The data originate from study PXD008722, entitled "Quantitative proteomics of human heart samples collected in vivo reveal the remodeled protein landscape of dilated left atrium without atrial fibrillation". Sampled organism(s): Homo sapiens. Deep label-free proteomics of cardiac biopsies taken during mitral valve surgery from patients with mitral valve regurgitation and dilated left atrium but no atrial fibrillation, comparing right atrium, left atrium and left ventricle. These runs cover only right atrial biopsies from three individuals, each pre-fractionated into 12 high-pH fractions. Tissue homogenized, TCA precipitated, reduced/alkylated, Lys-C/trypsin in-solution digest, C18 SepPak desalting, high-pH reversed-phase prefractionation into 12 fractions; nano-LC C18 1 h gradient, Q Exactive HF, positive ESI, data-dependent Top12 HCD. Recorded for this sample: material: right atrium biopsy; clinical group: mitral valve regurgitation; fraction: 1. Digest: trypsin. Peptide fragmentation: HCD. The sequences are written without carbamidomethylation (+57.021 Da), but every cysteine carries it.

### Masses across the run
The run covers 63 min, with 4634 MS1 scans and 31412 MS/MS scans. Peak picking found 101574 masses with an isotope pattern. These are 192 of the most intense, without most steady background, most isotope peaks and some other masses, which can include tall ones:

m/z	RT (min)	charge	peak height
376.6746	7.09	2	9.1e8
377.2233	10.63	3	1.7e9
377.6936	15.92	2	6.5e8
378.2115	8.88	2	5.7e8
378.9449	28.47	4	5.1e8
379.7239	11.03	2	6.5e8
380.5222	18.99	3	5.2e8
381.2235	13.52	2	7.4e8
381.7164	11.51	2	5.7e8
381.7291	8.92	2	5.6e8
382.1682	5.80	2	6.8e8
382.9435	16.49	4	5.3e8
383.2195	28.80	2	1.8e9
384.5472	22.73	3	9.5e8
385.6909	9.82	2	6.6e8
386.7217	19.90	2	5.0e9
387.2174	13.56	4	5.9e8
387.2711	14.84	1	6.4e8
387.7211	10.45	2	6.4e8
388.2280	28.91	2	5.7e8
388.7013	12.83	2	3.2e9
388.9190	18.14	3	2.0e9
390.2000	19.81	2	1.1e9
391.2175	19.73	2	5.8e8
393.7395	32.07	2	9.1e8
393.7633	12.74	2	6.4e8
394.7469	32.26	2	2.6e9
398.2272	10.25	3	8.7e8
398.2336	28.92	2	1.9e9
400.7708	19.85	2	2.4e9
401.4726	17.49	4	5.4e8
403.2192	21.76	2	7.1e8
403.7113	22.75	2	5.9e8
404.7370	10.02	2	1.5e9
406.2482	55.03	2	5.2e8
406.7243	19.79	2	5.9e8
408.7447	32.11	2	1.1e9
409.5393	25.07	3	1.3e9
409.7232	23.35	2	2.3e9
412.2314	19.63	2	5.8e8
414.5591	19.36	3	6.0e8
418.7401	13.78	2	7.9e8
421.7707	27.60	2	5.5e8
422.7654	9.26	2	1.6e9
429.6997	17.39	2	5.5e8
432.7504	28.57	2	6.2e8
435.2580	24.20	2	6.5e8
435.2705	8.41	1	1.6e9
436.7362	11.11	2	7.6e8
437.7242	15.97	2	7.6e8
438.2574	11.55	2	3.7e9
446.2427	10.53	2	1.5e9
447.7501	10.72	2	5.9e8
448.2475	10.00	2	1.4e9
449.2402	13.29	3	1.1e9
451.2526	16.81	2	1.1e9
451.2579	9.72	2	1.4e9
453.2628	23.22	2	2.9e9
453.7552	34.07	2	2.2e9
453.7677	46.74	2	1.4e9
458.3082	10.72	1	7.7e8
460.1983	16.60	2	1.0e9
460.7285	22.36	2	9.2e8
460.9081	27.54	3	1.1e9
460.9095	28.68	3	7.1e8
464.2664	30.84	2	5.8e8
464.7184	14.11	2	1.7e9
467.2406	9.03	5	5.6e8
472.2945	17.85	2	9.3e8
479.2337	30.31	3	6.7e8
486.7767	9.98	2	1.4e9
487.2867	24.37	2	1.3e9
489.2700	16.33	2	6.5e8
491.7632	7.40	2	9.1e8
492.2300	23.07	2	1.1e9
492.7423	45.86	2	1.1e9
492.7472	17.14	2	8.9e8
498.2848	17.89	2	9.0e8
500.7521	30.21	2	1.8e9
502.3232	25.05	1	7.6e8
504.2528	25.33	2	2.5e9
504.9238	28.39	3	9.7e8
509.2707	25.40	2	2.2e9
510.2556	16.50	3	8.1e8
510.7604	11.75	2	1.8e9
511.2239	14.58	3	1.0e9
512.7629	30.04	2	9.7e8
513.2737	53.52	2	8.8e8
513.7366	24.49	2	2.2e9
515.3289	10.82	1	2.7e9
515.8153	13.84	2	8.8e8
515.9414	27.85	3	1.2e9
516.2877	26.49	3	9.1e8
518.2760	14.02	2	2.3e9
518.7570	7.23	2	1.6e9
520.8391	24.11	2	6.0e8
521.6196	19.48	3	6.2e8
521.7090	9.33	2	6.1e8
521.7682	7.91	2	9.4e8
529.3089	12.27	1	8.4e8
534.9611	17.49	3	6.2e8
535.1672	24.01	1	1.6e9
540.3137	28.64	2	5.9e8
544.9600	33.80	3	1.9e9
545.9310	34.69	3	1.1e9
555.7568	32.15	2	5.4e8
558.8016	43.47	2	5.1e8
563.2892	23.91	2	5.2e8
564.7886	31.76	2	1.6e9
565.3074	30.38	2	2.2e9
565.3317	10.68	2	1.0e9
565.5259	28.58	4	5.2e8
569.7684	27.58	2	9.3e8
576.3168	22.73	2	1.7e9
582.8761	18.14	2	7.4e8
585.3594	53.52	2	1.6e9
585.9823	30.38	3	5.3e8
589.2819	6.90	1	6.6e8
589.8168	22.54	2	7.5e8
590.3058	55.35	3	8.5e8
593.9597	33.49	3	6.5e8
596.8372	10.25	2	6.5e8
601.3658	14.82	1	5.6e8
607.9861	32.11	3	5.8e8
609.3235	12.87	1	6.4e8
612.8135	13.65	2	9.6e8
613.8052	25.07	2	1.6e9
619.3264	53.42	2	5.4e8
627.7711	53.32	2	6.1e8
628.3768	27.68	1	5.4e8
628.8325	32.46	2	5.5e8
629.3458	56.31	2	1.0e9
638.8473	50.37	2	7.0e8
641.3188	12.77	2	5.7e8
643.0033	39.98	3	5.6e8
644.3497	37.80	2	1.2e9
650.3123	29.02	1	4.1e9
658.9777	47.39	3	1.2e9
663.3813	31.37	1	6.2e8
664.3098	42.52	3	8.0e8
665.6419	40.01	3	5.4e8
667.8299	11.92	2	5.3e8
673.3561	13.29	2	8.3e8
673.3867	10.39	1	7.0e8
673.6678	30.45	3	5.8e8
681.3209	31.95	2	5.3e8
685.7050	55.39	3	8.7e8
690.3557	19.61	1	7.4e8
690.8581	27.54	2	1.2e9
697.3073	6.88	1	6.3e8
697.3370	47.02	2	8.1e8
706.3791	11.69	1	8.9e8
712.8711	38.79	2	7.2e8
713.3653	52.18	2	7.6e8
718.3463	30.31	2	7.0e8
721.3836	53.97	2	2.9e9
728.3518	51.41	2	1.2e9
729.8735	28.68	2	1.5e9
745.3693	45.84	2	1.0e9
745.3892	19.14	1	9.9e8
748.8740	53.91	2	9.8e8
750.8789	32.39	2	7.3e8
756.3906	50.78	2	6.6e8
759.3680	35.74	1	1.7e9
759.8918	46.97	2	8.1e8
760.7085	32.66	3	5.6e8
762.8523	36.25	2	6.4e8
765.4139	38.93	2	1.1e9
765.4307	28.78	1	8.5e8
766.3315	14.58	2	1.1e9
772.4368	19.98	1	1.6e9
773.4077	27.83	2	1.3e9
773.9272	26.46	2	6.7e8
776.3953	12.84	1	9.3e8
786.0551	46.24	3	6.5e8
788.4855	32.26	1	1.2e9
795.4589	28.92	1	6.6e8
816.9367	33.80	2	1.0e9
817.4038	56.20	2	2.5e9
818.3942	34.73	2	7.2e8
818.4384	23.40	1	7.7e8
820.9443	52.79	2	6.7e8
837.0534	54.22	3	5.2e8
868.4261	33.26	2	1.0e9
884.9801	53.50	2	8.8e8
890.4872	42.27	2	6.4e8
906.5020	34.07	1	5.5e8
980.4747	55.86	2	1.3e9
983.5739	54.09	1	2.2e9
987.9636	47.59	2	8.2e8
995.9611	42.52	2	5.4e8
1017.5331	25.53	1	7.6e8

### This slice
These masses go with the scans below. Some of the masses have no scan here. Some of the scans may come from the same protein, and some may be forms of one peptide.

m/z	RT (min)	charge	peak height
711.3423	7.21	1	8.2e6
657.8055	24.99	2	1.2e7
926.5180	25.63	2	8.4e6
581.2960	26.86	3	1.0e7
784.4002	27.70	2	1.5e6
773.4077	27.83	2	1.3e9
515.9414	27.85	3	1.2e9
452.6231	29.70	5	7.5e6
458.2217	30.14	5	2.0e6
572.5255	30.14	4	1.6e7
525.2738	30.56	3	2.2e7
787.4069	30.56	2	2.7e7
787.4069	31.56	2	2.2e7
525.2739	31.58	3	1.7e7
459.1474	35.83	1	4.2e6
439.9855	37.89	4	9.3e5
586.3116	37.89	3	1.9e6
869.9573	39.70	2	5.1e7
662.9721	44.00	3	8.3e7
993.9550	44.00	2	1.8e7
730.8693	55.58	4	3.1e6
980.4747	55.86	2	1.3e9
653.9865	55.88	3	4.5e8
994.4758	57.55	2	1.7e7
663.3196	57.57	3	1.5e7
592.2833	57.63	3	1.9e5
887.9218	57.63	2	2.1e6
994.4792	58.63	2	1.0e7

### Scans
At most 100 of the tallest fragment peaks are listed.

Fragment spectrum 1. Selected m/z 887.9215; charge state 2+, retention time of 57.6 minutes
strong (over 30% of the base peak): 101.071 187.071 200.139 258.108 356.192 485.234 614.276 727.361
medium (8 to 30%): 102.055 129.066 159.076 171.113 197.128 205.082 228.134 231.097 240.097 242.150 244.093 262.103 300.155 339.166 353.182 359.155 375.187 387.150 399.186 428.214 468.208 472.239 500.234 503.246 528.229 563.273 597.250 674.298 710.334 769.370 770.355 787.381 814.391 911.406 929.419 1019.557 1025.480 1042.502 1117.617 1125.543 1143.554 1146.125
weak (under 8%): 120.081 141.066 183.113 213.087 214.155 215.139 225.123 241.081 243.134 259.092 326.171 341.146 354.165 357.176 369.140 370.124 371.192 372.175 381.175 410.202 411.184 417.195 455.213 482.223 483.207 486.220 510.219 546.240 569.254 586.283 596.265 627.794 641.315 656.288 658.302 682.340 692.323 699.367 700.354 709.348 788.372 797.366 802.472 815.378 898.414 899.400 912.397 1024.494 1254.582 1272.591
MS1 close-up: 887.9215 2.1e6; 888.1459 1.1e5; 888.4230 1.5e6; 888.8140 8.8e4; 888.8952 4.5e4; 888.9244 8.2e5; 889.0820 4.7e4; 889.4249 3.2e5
Matched peaks: immonium Q 101.071; immonium E 102.055; internal LG 171.113; y2-H2O+ 187.071; internal LT-H2O 197.128; a2+ 200.139; y2+ 205.082; internal TE-H2O 213.087; internal LQ-CO 214.155; internal LT 215.139; internal EI-H2O 225.123; b2+ 228.134; internal TE 231.097; internal QE-H2O 240.097; internal EE-H2O 241.081; internal LQ 242.150; internal EI 243.134; y3-H2O+ 244.093; internal QE 258.108; internal EE 259.092; y3+ 262.103; internal LGE 300.155; b3-NH3+ 339.166; internal TEQ-H2O 341.146; internal LQE-H2O 353.182; internal EEI-H2O 354.165; b3+ 356.192; y4-H2O+ 357.176; internal TEQ 359.155; internal QEE-H2O 369.140; internal LQE 371.192; internal EEI 372.175; y4+ 375.187; internal QEE 387.150; internal SDLT 417.195; internal EQLG 428.214; b4-NH3+ 468.208; internal LTEQ 472.239; b4+ 485.234; y5-NH3+ 486.220; internal LQEE 500.234; y5+ 503.246; a5+ 586.283; b5-H2O+ 596.265; b5-NH3+ 597.250; b5+ 614.276; a6+ 699.367; b6-H2O+ 709.348; b6-NH3+ 710.334; b6+ 727.361; b7-NH3+ 797.366; b7+ 814.391; b8-H2O+ 911.406; b8-NH3+ 912.397; b8+ 929.419; b9-H2O+ 1024.494; b9-NH3+ 1025.480; b9+ 1042.502; b10-H2O+ 1125.543; b10+ 1143.554; b11-H2O+ 1254.582; b11+ 1272.591
Proposed peptide: NLQEEISDLTEQLGEG
Confidence: very high
From: Myosin-6 (MYH6, P13533)

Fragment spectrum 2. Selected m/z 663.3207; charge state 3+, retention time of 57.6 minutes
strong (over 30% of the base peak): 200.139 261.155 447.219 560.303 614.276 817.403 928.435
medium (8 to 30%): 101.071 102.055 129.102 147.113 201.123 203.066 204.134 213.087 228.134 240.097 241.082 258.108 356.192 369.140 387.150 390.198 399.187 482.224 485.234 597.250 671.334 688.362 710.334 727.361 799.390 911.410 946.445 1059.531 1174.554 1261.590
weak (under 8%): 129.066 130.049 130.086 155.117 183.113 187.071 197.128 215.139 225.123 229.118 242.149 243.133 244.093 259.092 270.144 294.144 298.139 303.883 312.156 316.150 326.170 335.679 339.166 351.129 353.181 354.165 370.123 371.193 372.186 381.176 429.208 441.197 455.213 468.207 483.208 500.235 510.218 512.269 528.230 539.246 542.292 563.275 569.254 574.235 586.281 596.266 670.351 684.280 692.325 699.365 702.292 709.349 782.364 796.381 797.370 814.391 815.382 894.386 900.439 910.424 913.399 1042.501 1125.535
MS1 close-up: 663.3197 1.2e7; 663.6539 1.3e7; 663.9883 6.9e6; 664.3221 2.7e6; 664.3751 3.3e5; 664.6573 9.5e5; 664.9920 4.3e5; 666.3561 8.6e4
Compared with scan 1, this peptide measures about 213.11 Da heavier. Shared peaks include scan 1's b2+, b3+, b4+, b5+, b6+, b7+ and b9+.
Matched peaks: immonium Q 101.071; immonium E 102.055; y1-H2O+ 129.102; y1-NH3+ 130.086; y1+ 147.113; internal IS-H2O 183.113; internal GE 187.071; a2+ 200.139; internal IS 201.123; internal SD 203.066; y2+ 204.134; internal EI-CO 215.139; internal EI-H2O 225.123; b2+ 228.134; internal DL 229.118; internal QE-H2O 240.097; internal EE-H2O 241.082; internal LQ 242.149; internal EI 243.133; internal GEG 244.093; internal QE 258.108; internal EE 259.092; y3+ 261.155; internal ISD-H2O 298.139; internal ISD 316.150; y7-H2O++ 335.679; b3-NH3+ 339.166; internal LQE-H2O 353.181; b3+ 356.192; internal QEE-H2O 369.140; internal LQE 371.193; y4-H2O+ 372.186; internal QEE 387.150; y4+ 390.198; y5-H2O+ 429.208; y5+ 447.219; b4-NH3+ 468.207; b4+ 485.234; internal LQEE 500.235; y6-H2O+ 542.292; y6+ 560.303; a5+ 586.281; b5-H2O+ 596.266; b5-NH3+ 597.250; b5+ 614.276; y7-H2O+ 670.351; y7-NH3+ 671.334; y7+ 688.362; a6+ 699.365; b6-H2O+ 709.349; b6-NH3+ 710.334; b6+ 727.361; b7-H2O+ 796.381; b7-NH3+ 797.370; y8-H2O+ 799.390; b7+ 814.391; y8+ 817.403; b8-H2O+ 911.410; y9-H2O+ 928.435; y9+ 946.445; b9+ 1042.501; y10+ 1059.531; y11+ 1174.554; y12+ 1261.590
Proposed peptide: NLQEEISDLT[Formyl]EQLGEGGK
Confidence: high
From: Myosin-6 (MYH6, P13533)

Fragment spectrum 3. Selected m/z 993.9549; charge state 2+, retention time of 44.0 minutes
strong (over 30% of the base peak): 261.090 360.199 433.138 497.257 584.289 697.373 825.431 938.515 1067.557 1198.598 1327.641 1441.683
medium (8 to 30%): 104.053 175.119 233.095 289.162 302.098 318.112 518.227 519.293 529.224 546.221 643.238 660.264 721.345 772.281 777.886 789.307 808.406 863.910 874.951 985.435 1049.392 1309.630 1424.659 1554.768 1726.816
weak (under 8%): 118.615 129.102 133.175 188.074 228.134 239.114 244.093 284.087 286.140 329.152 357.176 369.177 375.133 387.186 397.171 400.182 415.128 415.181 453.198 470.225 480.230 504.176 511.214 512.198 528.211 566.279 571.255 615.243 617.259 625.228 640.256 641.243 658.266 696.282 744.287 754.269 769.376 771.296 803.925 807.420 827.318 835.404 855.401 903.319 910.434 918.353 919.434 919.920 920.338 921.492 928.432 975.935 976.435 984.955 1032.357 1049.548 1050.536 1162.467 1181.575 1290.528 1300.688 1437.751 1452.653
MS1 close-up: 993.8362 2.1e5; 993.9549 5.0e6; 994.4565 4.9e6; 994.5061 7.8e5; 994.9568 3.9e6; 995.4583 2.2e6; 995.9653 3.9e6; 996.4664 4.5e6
Matched peaks: immonium M 104.053; y1+ 175.119; internal LN 228.134; a2+ 233.095; internal NE 244.093; b2+ 261.090; internal EGD-H2O 284.087; internal GDL 286.140; y2+ 289.162; internal EGD 302.098; b3+ 318.112; internal LNE 357.176; y3+ 360.199; internal NEM 375.133; internal GDLN 400.182; b4-H2O+ 415.128; internal EGDL 415.181; b4+ 433.138; y4-NH3+ 480.230; y4+ 497.257; internal NEME 504.176; a5+ 518.227; b5-H2O+ 528.211; b5+ 546.221; y5-H2O+ 566.279; y5+ 584.289; b6-NH3+ 643.238; b6+ 660.264; y6+ 697.373; y12++ 721.345; y13-NH3++ 769.376; b7-H2O+ 771.296; b7-NH3+ 772.281; y13++ 777.886; b7+ 789.307; y7-H2O+ 807.420; y7-NH3+ 808.406; y7+ 825.431; y14++ 835.404; y15-NH3++ 855.401; y15++ 863.910; b8-NH3+ 903.319; y16-H2O++ 919.434; y16-NH3++ 919.920; y8-NH3+ 921.492; y16++ 928.432; y8+ 938.515; precursor-H2O++ 984.955; precursor-NH3++ 985.435; b9-NH3+ 1032.357; b9+ 1049.392; y9-H2O+ 1049.548; y9-NH3+ 1050.536; y9+ 1067.557; b10+ 1162.467; y10-NH3+ 1181.575; y10+ 1198.598; b11+ 1290.528; y11-H2O+ 1309.630; y11+ 1327.641; y12-NH3+ 1424.659; y12+ 1441.683; y13+ 1554.768; y15+ 1726.816
Proposed peptide: MEGDLNEMEIQLSHANR
Confidence: very high
From: Myosin-6 (MYH6, P13533) (or a close relative)

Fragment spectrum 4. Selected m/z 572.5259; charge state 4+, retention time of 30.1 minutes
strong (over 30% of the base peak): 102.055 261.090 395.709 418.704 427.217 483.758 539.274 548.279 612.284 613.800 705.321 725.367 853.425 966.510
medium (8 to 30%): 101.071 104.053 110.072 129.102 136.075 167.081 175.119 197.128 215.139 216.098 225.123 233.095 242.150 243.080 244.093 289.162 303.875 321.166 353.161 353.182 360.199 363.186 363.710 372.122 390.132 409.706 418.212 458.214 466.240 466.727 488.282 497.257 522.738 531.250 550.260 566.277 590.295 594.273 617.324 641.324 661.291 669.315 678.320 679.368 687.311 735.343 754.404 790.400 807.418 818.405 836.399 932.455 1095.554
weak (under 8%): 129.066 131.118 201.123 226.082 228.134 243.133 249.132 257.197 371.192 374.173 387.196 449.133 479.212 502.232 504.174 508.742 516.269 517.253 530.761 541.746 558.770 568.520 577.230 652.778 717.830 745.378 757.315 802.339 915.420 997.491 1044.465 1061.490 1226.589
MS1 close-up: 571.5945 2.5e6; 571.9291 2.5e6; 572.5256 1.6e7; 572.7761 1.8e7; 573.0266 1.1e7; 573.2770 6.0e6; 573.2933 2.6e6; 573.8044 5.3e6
Against scan 3, the neutral mass is about 300.18 Da heavier. Shared peaks include scan 3's y1+, y2+, y3+ and y4+.
Matched peaks: immonium Q 101.071; immonium E 102.055; immonium M 104.053; immonium H 110.072; b2++ 129.102; y1+ 175.119; internal EI-CO 215.139; internal NE-CO 216.098; internal EI-H2O 225.123; internal NE-H2O 226.082; internal LN 228.134; internal EM-CO 233.095; internal IQ 242.150; internal EM-H2O 243.080; internal EI 243.133; internal NE 244.093; y4++ 249.132; b2+ 257.197; internal EM 261.090; y2+ 289.162; b6++ 353.161; internal EIQ-H2O 353.182; y3+ 360.199; y6++ 363.186; internal EIQ 371.192; internal EME-H2O 372.122; internal MEI 374.173; internal EME 390.132; b7++ 409.706; y7-H2O++ 418.212; y7-NH3++ 418.704; y7++ 427.217; internal M[Oxidation]EGD 449.133; b8-NH3++ 458.214; b8++ 466.727; y8++ 483.758; y4+ 497.257; internal MEIQ 502.232; internal NEME 504.174; b9-NH3++ 522.738; b9++ 531.250; y9-H2O++ 539.274; y9++ 548.279; b5+ 590.295; y5-H2O+ 594.273; y5+ 612.284; y10++ 613.800; b6-CH4SO+ 641.324; b11-NH3++ 652.778; b11++ 661.291; y11-H2O++ 669.315; y11++ 678.320; b6-H2O+ 687.311; b6+ 705.321; b12++ 717.830; y6+ 725.367; y12++ 735.343; b7-CH4SO+ 754.404; b7+ 818.405; y7-NH3+ 836.399; y7+ 853.425; b8-NH3+ 915.420; b8+ 932.455; y8+ 966.510; b9-CH4SO+ 997.491; b9-NH3+ 1044.465; b9+ 1061.490; y9+ 1095.554; y10+ 1226.589
Proposed peptide: KKM[Oxidation]EGDLNEMEIQLS[Formyl]HANR
Confidence: high
From: Myosin-6 (MYH6, P13533) (or a close relative)

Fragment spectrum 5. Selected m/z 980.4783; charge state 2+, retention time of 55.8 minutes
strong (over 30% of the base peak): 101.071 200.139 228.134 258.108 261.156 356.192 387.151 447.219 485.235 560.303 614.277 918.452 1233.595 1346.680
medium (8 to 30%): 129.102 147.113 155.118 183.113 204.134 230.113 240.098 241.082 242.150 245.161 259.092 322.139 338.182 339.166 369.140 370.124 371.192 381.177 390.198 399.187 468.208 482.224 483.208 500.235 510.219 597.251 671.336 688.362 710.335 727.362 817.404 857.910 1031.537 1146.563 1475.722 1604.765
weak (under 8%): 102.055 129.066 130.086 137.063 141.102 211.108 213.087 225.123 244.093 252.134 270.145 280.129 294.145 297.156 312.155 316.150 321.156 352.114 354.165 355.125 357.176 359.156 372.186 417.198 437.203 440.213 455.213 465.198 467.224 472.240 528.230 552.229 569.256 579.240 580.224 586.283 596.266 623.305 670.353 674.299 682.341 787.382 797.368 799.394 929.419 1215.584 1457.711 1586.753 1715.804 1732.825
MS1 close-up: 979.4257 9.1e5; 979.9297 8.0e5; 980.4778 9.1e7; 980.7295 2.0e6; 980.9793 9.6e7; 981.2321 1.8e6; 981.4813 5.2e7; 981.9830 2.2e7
Compared with scan 2, the neutral mass is about 28.00 Da lighter. The peaks in common include scan 2's y1+, y2+, y3+, y4+, y5+, y6+, y7+ and y8+. Moved by the same mass: scan 2's y9+ to 918.452, y10+ to 1031.537, y11+ to 1146.563, y12+ to 1233.595.
Matched peaks: immonium Q 101.071; immonium E 102.055; y1-H2O+ 129.102; y1-NH3+ 130.086; y1+ 147.113; a2+ 200.139; y2+ 204.134; b2-NH3+ 211.108; b2+ 228.134; internal QE-CO 230.113; internal QE-H2O 240.098; internal EE-H2O 241.082; internal LQ 242.150; internal GEG 244.093; internal QE 258.108; internal EE 259.092; y3+ 261.156; internal ISD 316.150; b3-H2O+ 338.182; b3-NH3+ 339.166; b3+ 356.192; internal LGEG 357.176; internal TEQ 359.156; internal QEE-H2O 369.140; internal LQE 371.192; y4-H2O+ 372.186; internal QEE 387.151; y4+ 390.198; internal SDLT 417.198; y5+ 447.219; b4-H2O+ 467.224; b4-NH3+ 468.208; internal LTEQ 472.240; b4+ 485.235; internal LQEE 500.235; y6+ 560.303; a5+ 586.283; b5-H2O+ 596.266; b5-NH3+ 597.251; b5+ 614.277; y7-H2O+ 670.353; y7-NH3+ 671.336; y7+ 688.362; b6-NH3+ 710.335; b6+ 727.362; b7-NH3+ 797.368; y8-H2O+ 799.394; y8+ 817.404; y16-H2O++ 857.910; y9+ 918.452; b8+ 929.419; y10+ 1031.537; y11+ 1146.563; y12-H2O+ 1215.584; y12+ 1233.595; y13+ 1346.680; y14-H2O+ 1457.711; y14+ 1475.722; y15-H2O+ 1586.753; y15+ 1604.765; y16-NH3+ 1715.804; y16+ 1732.825
Proposed peptide: NLQEEISDLTEQLGEGGK
Confidence: very high
From: Myosin-6 (MYH6, P13533)

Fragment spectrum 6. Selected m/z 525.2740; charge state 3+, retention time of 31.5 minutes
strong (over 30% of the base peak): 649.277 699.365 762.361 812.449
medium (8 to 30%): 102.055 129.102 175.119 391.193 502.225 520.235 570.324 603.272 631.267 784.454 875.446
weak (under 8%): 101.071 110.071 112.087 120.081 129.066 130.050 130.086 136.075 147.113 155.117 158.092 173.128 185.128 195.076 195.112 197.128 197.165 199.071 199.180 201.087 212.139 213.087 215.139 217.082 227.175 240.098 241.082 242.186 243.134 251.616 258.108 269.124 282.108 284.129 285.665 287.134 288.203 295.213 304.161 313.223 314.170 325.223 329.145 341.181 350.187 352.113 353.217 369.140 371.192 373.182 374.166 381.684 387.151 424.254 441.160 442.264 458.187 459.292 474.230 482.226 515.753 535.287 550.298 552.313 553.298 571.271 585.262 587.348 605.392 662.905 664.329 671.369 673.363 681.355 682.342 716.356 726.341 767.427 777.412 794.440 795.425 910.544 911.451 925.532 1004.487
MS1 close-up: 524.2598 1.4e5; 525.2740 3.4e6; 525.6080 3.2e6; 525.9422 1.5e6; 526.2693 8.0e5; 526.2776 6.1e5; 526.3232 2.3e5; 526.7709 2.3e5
Matched peaks: immonium Q 101.071; immonium E 102.055; immonium R-NH3 112.087; y1-NH3+ 158.092; y1+ 175.119; internal LA 185.128; internal T[Formyl]S-H2O 199.071; internal LI-CO 199.180; internal AE 201.087; internal EL-CO 215.139; internal T[Formyl]S 217.082; internal LI 227.175; internal EQ-H2O 240.098; b2+ 242.186; internal EL 243.134; y4-H2O++ 251.616; internal EQ 258.108; b5++ 285.665; y2-NH3+ 287.134; b3-H2O+ 295.213; y2+ 304.161; b3+ 313.223; internal LAE 314.170; internal AEQ 329.145; b6-H2O++ 341.181; b6++ 350.187; internal EQE-H2O 369.140; internal QEL 371.192; y3-H2O+ 373.182; y3-NH3+ 374.166; y6++ 381.684; internal EQE 387.151; y3+ 391.193; b4-H2O+ 424.254; b4+ 442.264; internal AEQE 458.187; y4-H2O+ 502.225; y4+ 520.235; b5-H2O+ 552.313; b5-NH3+ 553.298; b5+ 570.324; y5-H2O+ 631.267; y5+ 649.277; a6+ 671.369; b6-H2O+ 681.355; b6-NH3+ 682.342; b6+ 699.365; y6+ 762.361; a7+ 784.454; b7-H2O+ 794.440; b7-NH3+ 795.425; b7+ 812.449; y7+ 875.446; b8+ 925.532; y8+ 1004.487
Proposed peptide: KLAEQELIET[Formyl]SER
Confidence: high
From: Myosin-6 (MYH6, P13533) (or a close relative)

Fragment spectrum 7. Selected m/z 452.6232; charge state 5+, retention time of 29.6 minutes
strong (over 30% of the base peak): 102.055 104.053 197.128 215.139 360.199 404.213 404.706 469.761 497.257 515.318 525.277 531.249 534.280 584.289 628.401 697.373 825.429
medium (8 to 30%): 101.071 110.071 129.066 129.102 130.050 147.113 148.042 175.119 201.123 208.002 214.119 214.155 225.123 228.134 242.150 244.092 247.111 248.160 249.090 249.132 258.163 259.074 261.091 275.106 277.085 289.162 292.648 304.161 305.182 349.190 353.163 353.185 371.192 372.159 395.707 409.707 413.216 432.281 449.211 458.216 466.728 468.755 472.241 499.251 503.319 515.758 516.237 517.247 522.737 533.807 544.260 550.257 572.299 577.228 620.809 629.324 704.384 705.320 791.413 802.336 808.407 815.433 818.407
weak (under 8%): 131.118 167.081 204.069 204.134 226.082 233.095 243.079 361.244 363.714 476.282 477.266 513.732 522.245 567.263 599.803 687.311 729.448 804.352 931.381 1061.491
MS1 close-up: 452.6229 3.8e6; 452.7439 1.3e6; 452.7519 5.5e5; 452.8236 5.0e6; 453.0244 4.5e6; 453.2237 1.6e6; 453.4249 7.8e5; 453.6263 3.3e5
Relative to scan 4, the neutral mass is about 27.99 Da lighter. Recurring here: scan 4's b8++, b9+, b9++, y1+, y2+, y3+, y4+ and y4++. Shifted by that mass, divided by the ion's charge: that scan's y5+ to 584.289, y6+ to 697.373, y6++ to 349.190, y7+ to 825.429, y7++ to 413.216.
Matched peaks: immonium Q 101.071; immonium E 102.055; immonium M 104.053; immonium H 110.071; b2++ 129.102; y1+ 175.119; internal LS 201.123; internal IQ-CO 214.155; internal NE-H2O 226.082; internal LN 228.134; internal EM-CO 233.095; internal IQ 242.150; internal EM-H2O 243.079; internal NE 244.092; internal M[Oxidation]E-CO 249.090; y4++ 249.132; internal M[Oxidation]E-H2O 259.074; internal EM 261.091; internal M[Oxidation]E 277.085; y2+ 289.162; y5++ 292.648; y6++ 349.190; b6++ 353.163; y3+ 360.199; internal EIQ 371.192; y7-H2O++ 404.213; y7-NH3++ 404.706; b7++ 409.707; y7++ 413.216; b8-NH3++ 458.216; b8++ 466.728; y8++ 469.761; y4+ 497.257; b9-H2O++ 522.245; b9-NH3++ 522.737; y9-H2O++ 525.277; b9++ 531.249; y9++ 534.280; y5-NH3+ 567.263; y5+ 584.289; y10++ 599.803; b6-H2O+ 687.311; y6+ 697.373; b6+ 705.320; y7-NH3+ 808.407; b7+ 818.407; y7+ 825.429; b9+ 1061.491
Proposed peptide: KKM[Oxidation]EGDLNEMEIQLSHANR
Confidence: very high
From: Myosin-6 (MYH6, P13533) (or a close relative)

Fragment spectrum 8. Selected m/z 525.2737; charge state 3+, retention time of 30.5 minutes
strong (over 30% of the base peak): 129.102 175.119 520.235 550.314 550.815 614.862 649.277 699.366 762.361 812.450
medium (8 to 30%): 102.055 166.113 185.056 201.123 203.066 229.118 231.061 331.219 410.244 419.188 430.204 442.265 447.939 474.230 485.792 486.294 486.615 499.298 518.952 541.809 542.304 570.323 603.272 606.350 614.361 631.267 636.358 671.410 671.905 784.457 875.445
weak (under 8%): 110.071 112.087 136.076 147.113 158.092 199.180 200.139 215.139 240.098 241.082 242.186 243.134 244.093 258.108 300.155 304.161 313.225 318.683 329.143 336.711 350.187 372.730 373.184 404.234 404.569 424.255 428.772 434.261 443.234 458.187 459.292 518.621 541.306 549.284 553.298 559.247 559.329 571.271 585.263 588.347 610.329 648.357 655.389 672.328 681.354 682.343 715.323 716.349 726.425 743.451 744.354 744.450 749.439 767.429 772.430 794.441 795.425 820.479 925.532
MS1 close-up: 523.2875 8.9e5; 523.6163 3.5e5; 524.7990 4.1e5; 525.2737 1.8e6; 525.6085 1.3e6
The same precursor as scan 6. A modification may sit on another residue here, which would move the fragments between the two sites. Recurring here: that scan's b7+, b8+, y1+, y2+, y4+, y5+, y6+ and y7+.
Matched peaks: immonium E 102.055; immonium R-NH3 112.087; y1-NH3+ 158.092; y1+ 175.119; b2+ 242.186; y2+ 304.161; b3+ 313.225; internal AEQ 329.143; b6++ 350.187; y3+ 419.188; b4-H2O+ 424.255; b4+ 442.265; internal AEQE 458.187; y4+ 520.235; b5-NH3+ 553.298; b5+ 570.323; y5-H2O+ 631.267; y5+ 649.277; b6-H2O+ 681.354; b6-NH3+ 682.343; b6+ 699.366; y6-H2O+ 744.354; y6+ 762.361; a7+ 784.457; b7-H2O+ 794.441; b7-NH3+ 795.425; b7+ 812.450; y7+ 875.445; b8+ 925.532
Proposed peptide: KLAEQELIETS[Formyl]ER
Confidence: high
From: Myosin-6 (MYH6, P13533) (or a close relative)

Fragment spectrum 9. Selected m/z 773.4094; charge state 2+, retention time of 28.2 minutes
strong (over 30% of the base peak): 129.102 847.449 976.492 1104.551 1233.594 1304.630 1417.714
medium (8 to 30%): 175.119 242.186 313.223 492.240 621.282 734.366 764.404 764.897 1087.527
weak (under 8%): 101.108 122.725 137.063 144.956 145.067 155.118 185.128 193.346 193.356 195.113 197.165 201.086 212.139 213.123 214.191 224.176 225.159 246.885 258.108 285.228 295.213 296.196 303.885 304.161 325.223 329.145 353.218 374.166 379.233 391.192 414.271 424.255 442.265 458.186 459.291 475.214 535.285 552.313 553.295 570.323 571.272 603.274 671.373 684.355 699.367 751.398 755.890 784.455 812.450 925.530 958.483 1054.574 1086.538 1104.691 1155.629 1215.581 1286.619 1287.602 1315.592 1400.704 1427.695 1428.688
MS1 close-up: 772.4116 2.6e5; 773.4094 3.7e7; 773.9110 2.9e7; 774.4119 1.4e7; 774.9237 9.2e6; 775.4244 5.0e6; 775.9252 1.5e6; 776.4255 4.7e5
Against scan 8, the neutral mass is about 28.00 Da lighter. Recurring here: scan 8's b3+, b4+, b5+, b6+, b7+, b8+, y1+ and y2+. Shifted by that mass: that scan's y3+ to 391.192, y4+ to 492.240, y5+ to 621.282, y6+ to 734.366, y7+ to 847.449.
Matched peaks: a1+ 101.108; y1+ 175.119; internal LA 185.128; internal AE 201.086; a2+ 214.191; b2-H2O+ 224.176; b2-NH3+ 225.159; b2+ 242.186; internal EQ 258.108; a3+ 285.228; b3-H2O+ 295.213; b3-NH3+ 296.196; y2+ 304.161; b3+ 313.223; internal AEQ 329.145; y3-NH3+ 374.166; y3+ 391.192; a4+ 414.271; b4-H2O+ 424.255; b4+ 442.265; internal AEQE 458.186; y4-NH3+ 475.214; y4+ 492.240; b5-H2O+ 552.313; b5-NH3+ 553.295; b5+ 570.323; y5-H2O+ 603.274; y5+ 621.282; a6+ 671.373; b6+ 699.367; y6+ 734.366; precursor-H2O++ 764.404; precursor-NH3++ 764.897; a7+ 784.455; b7+ 812.450; y7+ 847.449; b8+ 925.530; y8-H2O+ 958.483; y8+ 976.492; b9+ 1054.574; y9-H2O+ 1086.538; y9-NH3+ 1087.527; y9+ 1104.551; b10+ 1155.629; y10-H2O+ 1215.581; y10+ 1233.594; y11-H2O+ 1286.619; y11-NH3+ 1287.602; y11+ 1304.630; y12+ 1417.714
Proposed peptide: KLAEQELIETSER
Confidence: very high
From: Myosin-6 (MYH6, P13533) (or a close relative)

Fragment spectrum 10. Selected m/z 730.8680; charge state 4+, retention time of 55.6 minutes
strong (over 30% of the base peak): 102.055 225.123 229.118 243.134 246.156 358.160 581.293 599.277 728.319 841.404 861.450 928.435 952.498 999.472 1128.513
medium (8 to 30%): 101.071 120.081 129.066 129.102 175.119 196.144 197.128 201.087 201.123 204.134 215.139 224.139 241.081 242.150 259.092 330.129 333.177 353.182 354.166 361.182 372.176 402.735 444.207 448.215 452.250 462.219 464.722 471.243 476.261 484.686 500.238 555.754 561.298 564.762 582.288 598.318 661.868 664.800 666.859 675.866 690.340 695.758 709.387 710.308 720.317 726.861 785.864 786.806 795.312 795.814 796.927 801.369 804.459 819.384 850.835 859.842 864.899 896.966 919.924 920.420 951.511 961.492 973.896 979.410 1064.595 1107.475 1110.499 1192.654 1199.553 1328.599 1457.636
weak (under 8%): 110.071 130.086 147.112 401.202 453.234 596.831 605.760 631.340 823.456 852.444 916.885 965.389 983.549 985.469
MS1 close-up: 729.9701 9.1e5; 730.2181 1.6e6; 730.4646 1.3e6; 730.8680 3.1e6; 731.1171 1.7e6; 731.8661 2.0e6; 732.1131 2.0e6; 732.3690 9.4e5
Matched peaks: a1+ 101.071; immonium E 102.055; immonium H 110.071; y1-H2O+ 129.102; y1-NH3+ 130.086; y1+ 147.112; internal EA 201.087; internal SL 201.123; y2+ 204.134; internal LE-CO 215.139; b2-H2O+ 224.139; b2-NH3+ 225.123; internal EV 229.118; internal EE-H2O 241.081; b2+ 242.150; internal LE 243.134; internal EE 259.092; internal EEA 330.129; y3+ 333.177; b3-H2O+ 353.182; b3-NH3+ 354.166; internal EVE 358.160; internal LEE 372.176; internal SALE 401.202; y4-H2O+ 444.207; b4-H2O+ 452.250; b4-NH3+ 453.234; y4+ 462.219; y8++ 464.722; internal LEVE 471.243; b8++ 476.261; y9++ 500.238; y10-H2O++ 555.754; y10++ 564.762; b5-H2O+ 581.293; b10++ 596.831; y5+ 599.277; b11-H2O++ 631.340; y12++ 664.800; b12-H2O++ 666.859; b12++ 675.866; b6-H2O+ 709.387; y6-H2O+ 710.308; y13-H2O++ 720.317; y6+ 728.319; y14++ 785.864; b14++ 796.927; b7-NH3+ 823.456; y7+ 841.404; b15-H2O++ 852.444; b15++ 861.450; y16++ 864.899; b16++ 896.966; y17-H2O++ 919.924; y17-NH3++ 920.420; y8+ 928.435; b8+ 951.511; b17++ 961.492; y18++ 985.469; y9+ 999.472; b9+ 1064.595; y10-H2O+ 1110.499; y10+ 1128.513; b10+ 1192.654; y11+ 1199.553; y12+ 1328.599; y13+ 1457.636
Proposed peptide: QLEVEKLE[Dehydrated]LQSALEEAEASLEHEEGK
Confidence: low
Could also be: QLEVE[Dehydrated]KLELQSALEEAEASLEHEEGK (low)
These differ only in where the modification sits.
From: Myosin-6 (MYH6, P13533)

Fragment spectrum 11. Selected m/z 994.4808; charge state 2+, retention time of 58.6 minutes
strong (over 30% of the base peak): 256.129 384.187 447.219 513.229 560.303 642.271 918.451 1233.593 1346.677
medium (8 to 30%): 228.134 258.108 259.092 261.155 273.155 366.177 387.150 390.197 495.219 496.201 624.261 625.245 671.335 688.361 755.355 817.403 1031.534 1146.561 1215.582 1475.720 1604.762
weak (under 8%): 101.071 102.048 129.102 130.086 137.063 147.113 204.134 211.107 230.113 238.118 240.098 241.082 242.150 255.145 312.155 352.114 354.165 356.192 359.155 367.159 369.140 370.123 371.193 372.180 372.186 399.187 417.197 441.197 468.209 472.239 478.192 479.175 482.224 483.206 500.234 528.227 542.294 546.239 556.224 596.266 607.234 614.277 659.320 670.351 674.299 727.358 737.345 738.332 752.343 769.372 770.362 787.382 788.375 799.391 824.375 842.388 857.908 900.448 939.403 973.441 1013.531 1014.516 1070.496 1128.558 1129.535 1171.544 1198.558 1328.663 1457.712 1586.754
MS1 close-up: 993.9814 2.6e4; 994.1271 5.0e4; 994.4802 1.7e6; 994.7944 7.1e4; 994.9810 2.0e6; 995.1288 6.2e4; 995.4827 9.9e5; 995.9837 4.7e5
The same neutral mass as scan 2, in a different charge state. A modification may sit on another residue here, which would move the fragments between the two sites. Shared peaks include that scan's y1+, y2+, y3+, y4+, y5+, y6+, y7+ and y8+.
Matched peaks: immonium Q 101.071; y1-H2O+ 129.102; y1-NH3+ 130.086; y1+ 147.113; y2+ 204.134; a2+ 228.134; internal QE-CO 230.113; b2-H2O+ 238.118; internal QE-H2O 240.098; internal EE-H2O 241.082; internal LQ 242.150; b2+ 256.129; internal QE 258.108; internal EE 259.092; y3+ 261.155; a3+ 356.192; internal TEQ 359.155; b3-H2O+ 366.177; b3-NH3+ 367.159; internal QEE-H2O 369.140; internal LQE 371.193; y4-H2O+ 372.186; b3+ 384.187; internal QEE 387.150; y4+ 390.197; internal SDLT 417.197; y5+ 447.219; internal LTEQ 472.239; b4-H2O+ 495.219; b4-NH3+ 496.201; internal LQEE 500.234; b4+ 513.229; y6-H2O+ 542.294; y6+ 560.303; a5+ 614.277; b5-H2O+ 624.261; b5-NH3+ 625.245; b5+ 642.271; y7-H2O+ 670.351; y7-NH3+ 671.335; y7+ 688.361; a6+ 727.358; b6-H2O+ 737.345; b6-NH3+ 738.332; b6+ 755.355; y8-H2O+ 799.391; y8+ 817.403; b7-H2O+ 824.375; b7+ 842.388; y16-H2O++ 857.908; y9-H2O+ 900.448; y9+ 918.451; b8-H2O+ 939.403; y10-H2O+ 1013.531; y10-NH3+ 1014.516; y10+ 1031.534; b9+ 1070.496; y11-H2O+ 1128.558; y11-NH3+ 1129.535; y11+ 1146.561; b10+ 1171.544; y12-H2O+ 1215.582; y12+ 1233.593; y13-H2O+ 1328.663; y13+ 1346.677; y14-H2O+ 1457.712; y14+ 1475.720; y15-H2O+ 1586.754; y15+ 1604.762
Proposed peptide: [Formyl]-NLQEEISDLTEQLGEGGK
Confidence: low
From: Myosin-6 (MYH6, P13533), if the peptide is right

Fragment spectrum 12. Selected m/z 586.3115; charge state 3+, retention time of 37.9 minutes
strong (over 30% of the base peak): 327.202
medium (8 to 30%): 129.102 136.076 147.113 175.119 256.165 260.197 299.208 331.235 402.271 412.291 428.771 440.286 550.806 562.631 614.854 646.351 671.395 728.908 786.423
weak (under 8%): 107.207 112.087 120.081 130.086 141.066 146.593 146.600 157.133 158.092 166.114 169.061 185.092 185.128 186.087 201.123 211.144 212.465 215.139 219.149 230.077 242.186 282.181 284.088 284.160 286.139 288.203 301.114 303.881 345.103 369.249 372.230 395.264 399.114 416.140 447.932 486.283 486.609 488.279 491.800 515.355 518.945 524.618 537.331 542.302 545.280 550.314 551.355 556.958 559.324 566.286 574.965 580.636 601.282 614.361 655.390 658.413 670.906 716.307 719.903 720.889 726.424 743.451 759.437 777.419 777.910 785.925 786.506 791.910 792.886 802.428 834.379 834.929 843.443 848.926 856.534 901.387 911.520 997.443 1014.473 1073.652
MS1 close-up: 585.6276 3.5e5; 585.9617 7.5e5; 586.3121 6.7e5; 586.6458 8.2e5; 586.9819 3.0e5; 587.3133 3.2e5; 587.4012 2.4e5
Matched peaks: immonium R-NH3 112.087; a2+ 158.092; y2++ 166.114; b2-NH3+ 169.061; y1+ 175.119; b2+ 186.087; b3-NH3+ 284.088; b3+ 301.114; internal NDD 345.103; y6++ 372.230; b4-NH3+ 399.114; b4+ 416.140; y7++ 428.771; y8++ 486.283; y13+++ 524.618; y4-NH3+ 542.302; y9++ 550.806; y14+++ 562.631; precursor-NH3+++ 580.636; y10++ 614.854; y5-NH3+ 655.390; y11++ 671.395; y12-H2O++ 719.903; y6-NH3+ 726.424; y12++ 728.908; y6+ 743.451; y13-H2O++ 777.419; y13-NH3++ 777.910; y13++ 786.423; b14++ 791.910; y14-NH3++ 834.929; y14++ 843.443; y7+ 856.534; b8+ 901.387; b9-NH3+ 997.443; b9+ 1014.473
Proposed peptide: ANDDLKEN[Deamidated]IAIVERR
Confidence: very high
From: Myosin-6 (MYH6, P13533) (or a close relative)

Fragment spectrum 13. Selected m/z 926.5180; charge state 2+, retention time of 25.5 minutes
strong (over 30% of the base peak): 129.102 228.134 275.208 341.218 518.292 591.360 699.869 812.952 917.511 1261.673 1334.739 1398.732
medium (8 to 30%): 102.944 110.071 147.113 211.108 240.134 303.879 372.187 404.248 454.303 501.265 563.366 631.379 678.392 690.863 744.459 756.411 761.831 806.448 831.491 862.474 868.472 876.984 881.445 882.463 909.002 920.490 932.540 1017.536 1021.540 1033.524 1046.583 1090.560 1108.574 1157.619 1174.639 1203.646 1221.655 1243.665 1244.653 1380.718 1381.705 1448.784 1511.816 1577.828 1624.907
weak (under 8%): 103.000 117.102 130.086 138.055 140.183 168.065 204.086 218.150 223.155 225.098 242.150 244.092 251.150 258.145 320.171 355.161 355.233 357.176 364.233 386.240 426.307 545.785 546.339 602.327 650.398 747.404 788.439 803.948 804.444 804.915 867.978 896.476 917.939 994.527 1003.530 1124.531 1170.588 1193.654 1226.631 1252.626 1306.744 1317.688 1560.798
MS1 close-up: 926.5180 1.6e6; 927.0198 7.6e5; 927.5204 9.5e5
Matched peaks: immonium H 110.071; y1-H2O+ 129.102; y1-NH3+ 130.086; y1+ 147.113; b2-NH3+ 211.108; internal LH-CO 223.155; internal HS 225.098; b2+ 228.134; internal QL 242.150; internal NQ[Deamidated] 244.092; internal LH 251.150; internal Q[Deamidated]K 258.145; y2+ 275.208; b3+ 341.218; internal QLL 355.233; internal INQ[Deamidated] 357.176; internal LLH 364.233; internal NQ[Deamidated]K 372.187; y3-H2O+ 386.240; y3+ 404.248; a4+ 426.307; b4+ 454.303; y4-NH3+ 501.265; y4+ 518.292; b10-H2O++ 545.785; a5+ 563.366; b5+ 591.360; b11-H2O++ 602.327; y5+ 631.379; a6+ 650.398; b6+ 678.392; y12-H2O++ 690.863; y12++ 699.869; y6+ 744.459; y13-H2O++ 747.404; y13++ 756.411; b7-H2O+ 788.439; y14-H2O++ 803.948; y14-NH3++ 804.444; b7+ 806.448; y14++ 812.952; y7+ 831.491; y15-H2O++ 867.978; y15-NH3++ 868.472; y15++ 876.984; precursor-H2O++ 917.511; b8+ 920.490; y8+ 932.540; b9-H2O+ 1003.530; b9+ 1021.540; y9+ 1046.583; b10-H2O+ 1090.560; b10+ 1108.574; y10-NH3+ 1157.619; y10+ 1174.639; a11+ 1193.654; b11-H2O+ 1203.646; b11+ 1221.655; y11-H2O+ 1243.665; y11-NH3+ 1244.653; y11+ 1261.673; a12+ 1306.744; b12+ 1334.739; y12-H2O+ 1380.718; y12-NH3+ 1381.705; y12+ 1398.732; b13+ 1448.784; y13+ 1511.816; b14-NH3+ 1560.798; b14+ 1577.828; y14+ 1624.907
Proposed peptide: VQLLHSQNTSLINQ[Deamidated]KK
Confidence: very high
From: Myosin-6 (MYH6, P13533) (or a close relative)

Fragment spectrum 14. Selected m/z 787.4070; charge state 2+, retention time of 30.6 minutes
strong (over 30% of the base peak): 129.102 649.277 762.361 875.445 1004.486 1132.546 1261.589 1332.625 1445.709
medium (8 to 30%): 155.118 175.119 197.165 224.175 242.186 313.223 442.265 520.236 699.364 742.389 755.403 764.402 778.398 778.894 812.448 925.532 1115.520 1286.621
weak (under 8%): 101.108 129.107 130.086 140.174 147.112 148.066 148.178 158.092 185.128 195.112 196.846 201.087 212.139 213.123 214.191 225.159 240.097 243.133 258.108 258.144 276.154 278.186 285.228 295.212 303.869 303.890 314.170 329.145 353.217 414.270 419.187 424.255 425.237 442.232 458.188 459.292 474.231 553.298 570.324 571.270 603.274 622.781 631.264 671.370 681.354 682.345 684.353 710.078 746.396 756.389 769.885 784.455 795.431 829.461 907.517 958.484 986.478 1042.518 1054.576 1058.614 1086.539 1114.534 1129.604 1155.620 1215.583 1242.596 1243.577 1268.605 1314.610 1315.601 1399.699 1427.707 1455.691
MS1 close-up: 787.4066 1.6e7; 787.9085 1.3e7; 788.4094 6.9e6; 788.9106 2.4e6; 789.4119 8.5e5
Same neutral mass as scan 8, in a different charge state and at about the same time. Shared peaks include scan 8's b7+, b8+, y1+, y3+, y4+, y5+, y6+ and y7+.
Matched peaks: a1+ 101.108; y1-NH3+ 158.092; y1+ 175.119; internal LA 185.128; internal AE 201.087; a2+ 214.191; b2-H2O+ 224.175; b2-NH3+ 225.159; internal EQ-H2O 240.097; b2+ 242.186; internal EL 243.133; internal EQ 258.108; a3+ 285.228; b3-H2O+ 295.212; b3+ 313.223; internal LAE 314.170; internal AEQ 329.145; a4+ 414.270; y3+ 419.187; b4-H2O+ 424.255; b4-NH3+ 425.237; internal LAEQ 442.232; b4+ 442.265; internal AEQE 458.188; y4+ 520.236; b5-NH3+ 553.298; b5+ 570.324; y10-NH3++ 622.781; y5-H2O+ 631.264; y5+ 649.277; a6+ 671.370; b6-H2O+ 681.354; b6-NH3+ 682.345; b6+ 699.364; y6+ 762.361; precursor-H2O++ 778.398; precursor-NH3++ 778.894; a7+ 784.455; b7-NH3+ 795.431; b7+ 812.448; y7+ 875.445; b8-H2O+ 907.517; b8+ 925.532; y8-H2O+ 986.478; y8+ 1004.486; b9+ 1054.576; y9-H2O+ 1114.534; y9-NH3+ 1115.520; y9+ 1132.546; b10+ 1155.620; y10-H2O+ 1243.577; y10+ 1261.589; y11-H2O+ 1314.610; y11-NH3+ 1315.601; y11+ 1332.625; b12+ 1399.699; y12-H2O+ 1427.707; y12+ 1445.709
Proposed peptide: KLAEQELIETS[Formyl]ER
Confidence: high
From: Myosin-6 (MYH6, P13533) (or a close relative)

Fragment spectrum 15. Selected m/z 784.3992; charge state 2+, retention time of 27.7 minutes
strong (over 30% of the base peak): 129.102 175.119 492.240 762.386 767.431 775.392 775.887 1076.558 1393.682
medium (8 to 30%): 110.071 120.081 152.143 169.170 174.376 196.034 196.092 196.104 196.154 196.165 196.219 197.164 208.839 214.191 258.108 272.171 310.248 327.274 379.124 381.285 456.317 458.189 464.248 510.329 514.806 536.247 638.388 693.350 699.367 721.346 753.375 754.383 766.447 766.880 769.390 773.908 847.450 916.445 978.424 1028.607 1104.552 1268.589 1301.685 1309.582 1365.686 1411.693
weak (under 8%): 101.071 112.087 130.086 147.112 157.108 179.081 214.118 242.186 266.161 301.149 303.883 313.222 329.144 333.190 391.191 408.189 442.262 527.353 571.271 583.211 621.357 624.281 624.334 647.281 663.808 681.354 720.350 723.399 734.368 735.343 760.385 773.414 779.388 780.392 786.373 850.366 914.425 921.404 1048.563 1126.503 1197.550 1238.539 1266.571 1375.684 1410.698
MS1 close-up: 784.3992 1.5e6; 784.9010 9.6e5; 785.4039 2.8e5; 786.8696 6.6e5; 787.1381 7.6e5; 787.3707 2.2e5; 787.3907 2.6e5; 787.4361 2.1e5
Compared with scan 9, this peptide measures about 21.98 Da heavier. Recurring here: that scan's b2+, b3+, y1+, y3+, y4+, y6+, y7+ and y9+. Shifted by that mass: scan 9's b4+ to 464.248, b6+ to 721.346, b9+ to 1076.558.
Matched peaks: immonium Q 101.071; immonium R-NH3 112.087; y1-H2O+ 157.108; y1+ 175.119; a2+ 214.191; b2+ 242.186; b3+ 313.222; y3+ 391.191; b4+ 464.248; y4+ 492.240; y11++ 663.808; a6+ 693.350; y12++ 720.350; b6+ 721.346; y6+ 734.368; precursor-H2O++ 775.392; precursor-NH3++ 775.887; y7+ 847.450; a9+ 1048.563; b9+ 1076.558; y9+ 1104.552; y10-NH3+ 1238.539; y11-NH3+ 1309.582; a12+ 1365.686; b12-H2O+ 1375.684; b12+ 1393.682
Proposed peptide: KLAEQELIETSER, carrying a sodium ion in place of a proton (+21.982 Da) at an undetermined site
Confidence: high
From: Myosin-6 (MYH6, P13533) (or a close relative)

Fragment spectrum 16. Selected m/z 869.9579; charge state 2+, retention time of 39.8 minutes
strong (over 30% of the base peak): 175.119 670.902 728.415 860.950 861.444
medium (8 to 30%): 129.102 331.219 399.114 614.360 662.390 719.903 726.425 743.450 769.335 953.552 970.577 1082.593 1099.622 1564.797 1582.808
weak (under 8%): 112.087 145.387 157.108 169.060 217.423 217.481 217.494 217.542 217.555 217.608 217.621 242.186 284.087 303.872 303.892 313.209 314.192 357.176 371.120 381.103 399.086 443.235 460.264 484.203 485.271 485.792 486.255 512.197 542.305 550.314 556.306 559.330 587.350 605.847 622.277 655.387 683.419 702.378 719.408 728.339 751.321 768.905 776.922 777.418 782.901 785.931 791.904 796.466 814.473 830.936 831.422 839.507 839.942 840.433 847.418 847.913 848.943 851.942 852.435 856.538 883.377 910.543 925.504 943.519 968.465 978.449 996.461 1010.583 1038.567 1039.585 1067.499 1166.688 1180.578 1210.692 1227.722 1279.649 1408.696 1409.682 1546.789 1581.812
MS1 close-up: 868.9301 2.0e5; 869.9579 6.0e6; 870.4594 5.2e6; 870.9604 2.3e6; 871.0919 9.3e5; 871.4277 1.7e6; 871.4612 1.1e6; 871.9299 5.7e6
Compared with scan 12, the neutral mass is about 18.01 Da lighter. Shared peaks include that scan's y1+, y6+ and y7+. Shifted by that mass, divided by the ion's charge: that scan's b8+ to 883.377, b9+ to 996.461, b14++ to 782.901.
Matched peaks: immonium R-NH3 112.087; y1-H2O+ 157.108; b2+ 169.060; y1+ 175.119; internal LK 242.186; b3+ 284.087; y2-H2O+ 313.209; y2-NH3+ 314.192; y2+ 331.219; internal ENI 357.176; a4+ 371.120; b4-H2O+ 381.103; b4+ 399.114; y3-NH3+ 443.235; y3+ 460.264; a5+ 484.203; internal LKEN 485.271; y8++ 485.792; internal DLKE 486.255; b5+ 512.197; y4-NH3+ 542.305; y9++ 550.314; y4+ 559.330; y10-NH3++ 605.847; y10++ 614.360; b6-H2O+ 622.277; y5-NH3+ 655.387; y11-NH3++ 662.390; y11++ 670.902; y12-H2O++ 719.408; y12-NH3++ 719.903; y6-NH3+ 726.425; y12++ 728.415; y6+ 743.450; b7-H2O+ 751.321; b7+ 769.335; y13-H2O++ 776.922; y13-NH3++ 777.418; b14++ 782.901; y13++ 785.931; y7-NH3+ 839.507; y7+ 856.538; precursor-H2O++ 860.950; precursor-NH3++ 861.444; b8+ 883.377; y8-NH3+ 953.552; a9+ 968.465; y8+ 970.577; b9-H2O+ 978.449; b9+ 996.461; b10+ 1067.499; y9-NH3+ 1082.593; y9+ 1099.622; b11+ 1180.578; y10-NH3+ 1210.692; y10+ 1227.722; b12+ 1279.649; b13+ 1408.696; b14-H2O+ 1546.789; b14+ 1564.797
Proposed peptide: AN[Ammonia-loss]DDLKENIAIVERR
Confidence: moderate
From: Myosin-6 (MYH6, P13533) (or a close relative), if the peptide is right

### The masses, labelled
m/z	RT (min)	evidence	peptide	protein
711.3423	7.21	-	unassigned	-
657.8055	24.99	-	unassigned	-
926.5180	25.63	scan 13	VQLLHSQNTSLINQ[Deamidated]KK	MYH6 (or a close relative)
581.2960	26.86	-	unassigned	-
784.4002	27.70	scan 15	KLAEQELIETSER and a sodium ion in place of a proton (+21.982 Da), position not fixed by the fragments	MYH6 (or a close relative)
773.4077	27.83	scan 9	KLAEQELIETSER	MYH6 (or a close relative)
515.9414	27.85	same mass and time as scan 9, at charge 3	KLAEQELIETSER	MYH6 (or a close relative)
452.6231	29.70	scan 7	KKM[Oxidation]EGDLNEMEIQLSHANR	MYH6 (or a close relative)
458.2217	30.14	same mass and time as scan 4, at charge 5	KKM[Oxidation]EGDLNEMEIQLS[Formyl]HANR	MYH6 (or a close relative)
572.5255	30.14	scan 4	KKM[Oxidation]EGDLNEMEIQLS[Formyl]HANR	MYH6 (or a close relative)
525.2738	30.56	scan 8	KLAEQELIETS[Formyl]ER	MYH6 (or a close relative)
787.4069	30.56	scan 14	KLAEQELIETS[Formyl]ER	MYH6 (or a close relative)
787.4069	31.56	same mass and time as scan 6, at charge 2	KLAEQELIET[Formyl]SER	MYH6 (or a close relative)
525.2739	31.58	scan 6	KLAEQELIET[Formyl]SER	MYH6 (or a close relative)
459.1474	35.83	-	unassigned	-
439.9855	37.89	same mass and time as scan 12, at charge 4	ANDDLKEN[Deamidated]IAIVERR	MYH6 (or a close relative)
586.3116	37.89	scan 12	ANDDLKEN[Deamidated]IAIVERR	MYH6 (or a close relative)
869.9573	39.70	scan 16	AN[Ammonia-loss]DDLKENIAIVERR (uncertain)	MYH6 (or a close relative), if the peptide is right
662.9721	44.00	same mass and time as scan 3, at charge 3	MEGDLNEMEIQLSHANR	MYH6 (or a close relative)
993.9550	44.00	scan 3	MEGDLNEMEIQLSHANR	MYH6 (or a close relative)
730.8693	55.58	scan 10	QLEVEKLE[Dehydrated]LQSALEEAEASLEHEEGK (site uncertain)	MYH6
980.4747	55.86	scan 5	NLQEEISDLTEQLGEGGK	MYH6
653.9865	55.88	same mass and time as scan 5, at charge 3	NLQEEISDLTEQLGEGGK	MYH6
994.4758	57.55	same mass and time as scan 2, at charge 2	NLQEEISDLT[Formyl]EQLGEGGK	MYH6
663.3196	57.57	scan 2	NLQEEISDLT[Formyl]EQLGEGGK	MYH6
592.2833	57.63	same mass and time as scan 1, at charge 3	NLQEEISDLTEQLGEG	MYH6
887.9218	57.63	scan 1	NLQEEISDLTEQLGEG	MYH6
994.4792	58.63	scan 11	[Formyl]-NLQEEISDLTEQLGEGGK (uncertain)	MYH6, if the peptide is right

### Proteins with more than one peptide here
- Scans 1, 2, 3, 4, 5, 6, 7, 8, 9, 10, 12, 13, 14 and 15: 8 peptides of Myosin-6 (MYH6, P13533). These scans cover residues 1506-1523, 1534-1559, 1618-1636, 1665-1679 and 1702-1730 of its 1939 residues. 5 of the peptides could also come from a close relative. Scans 11 and 16 may belong here too.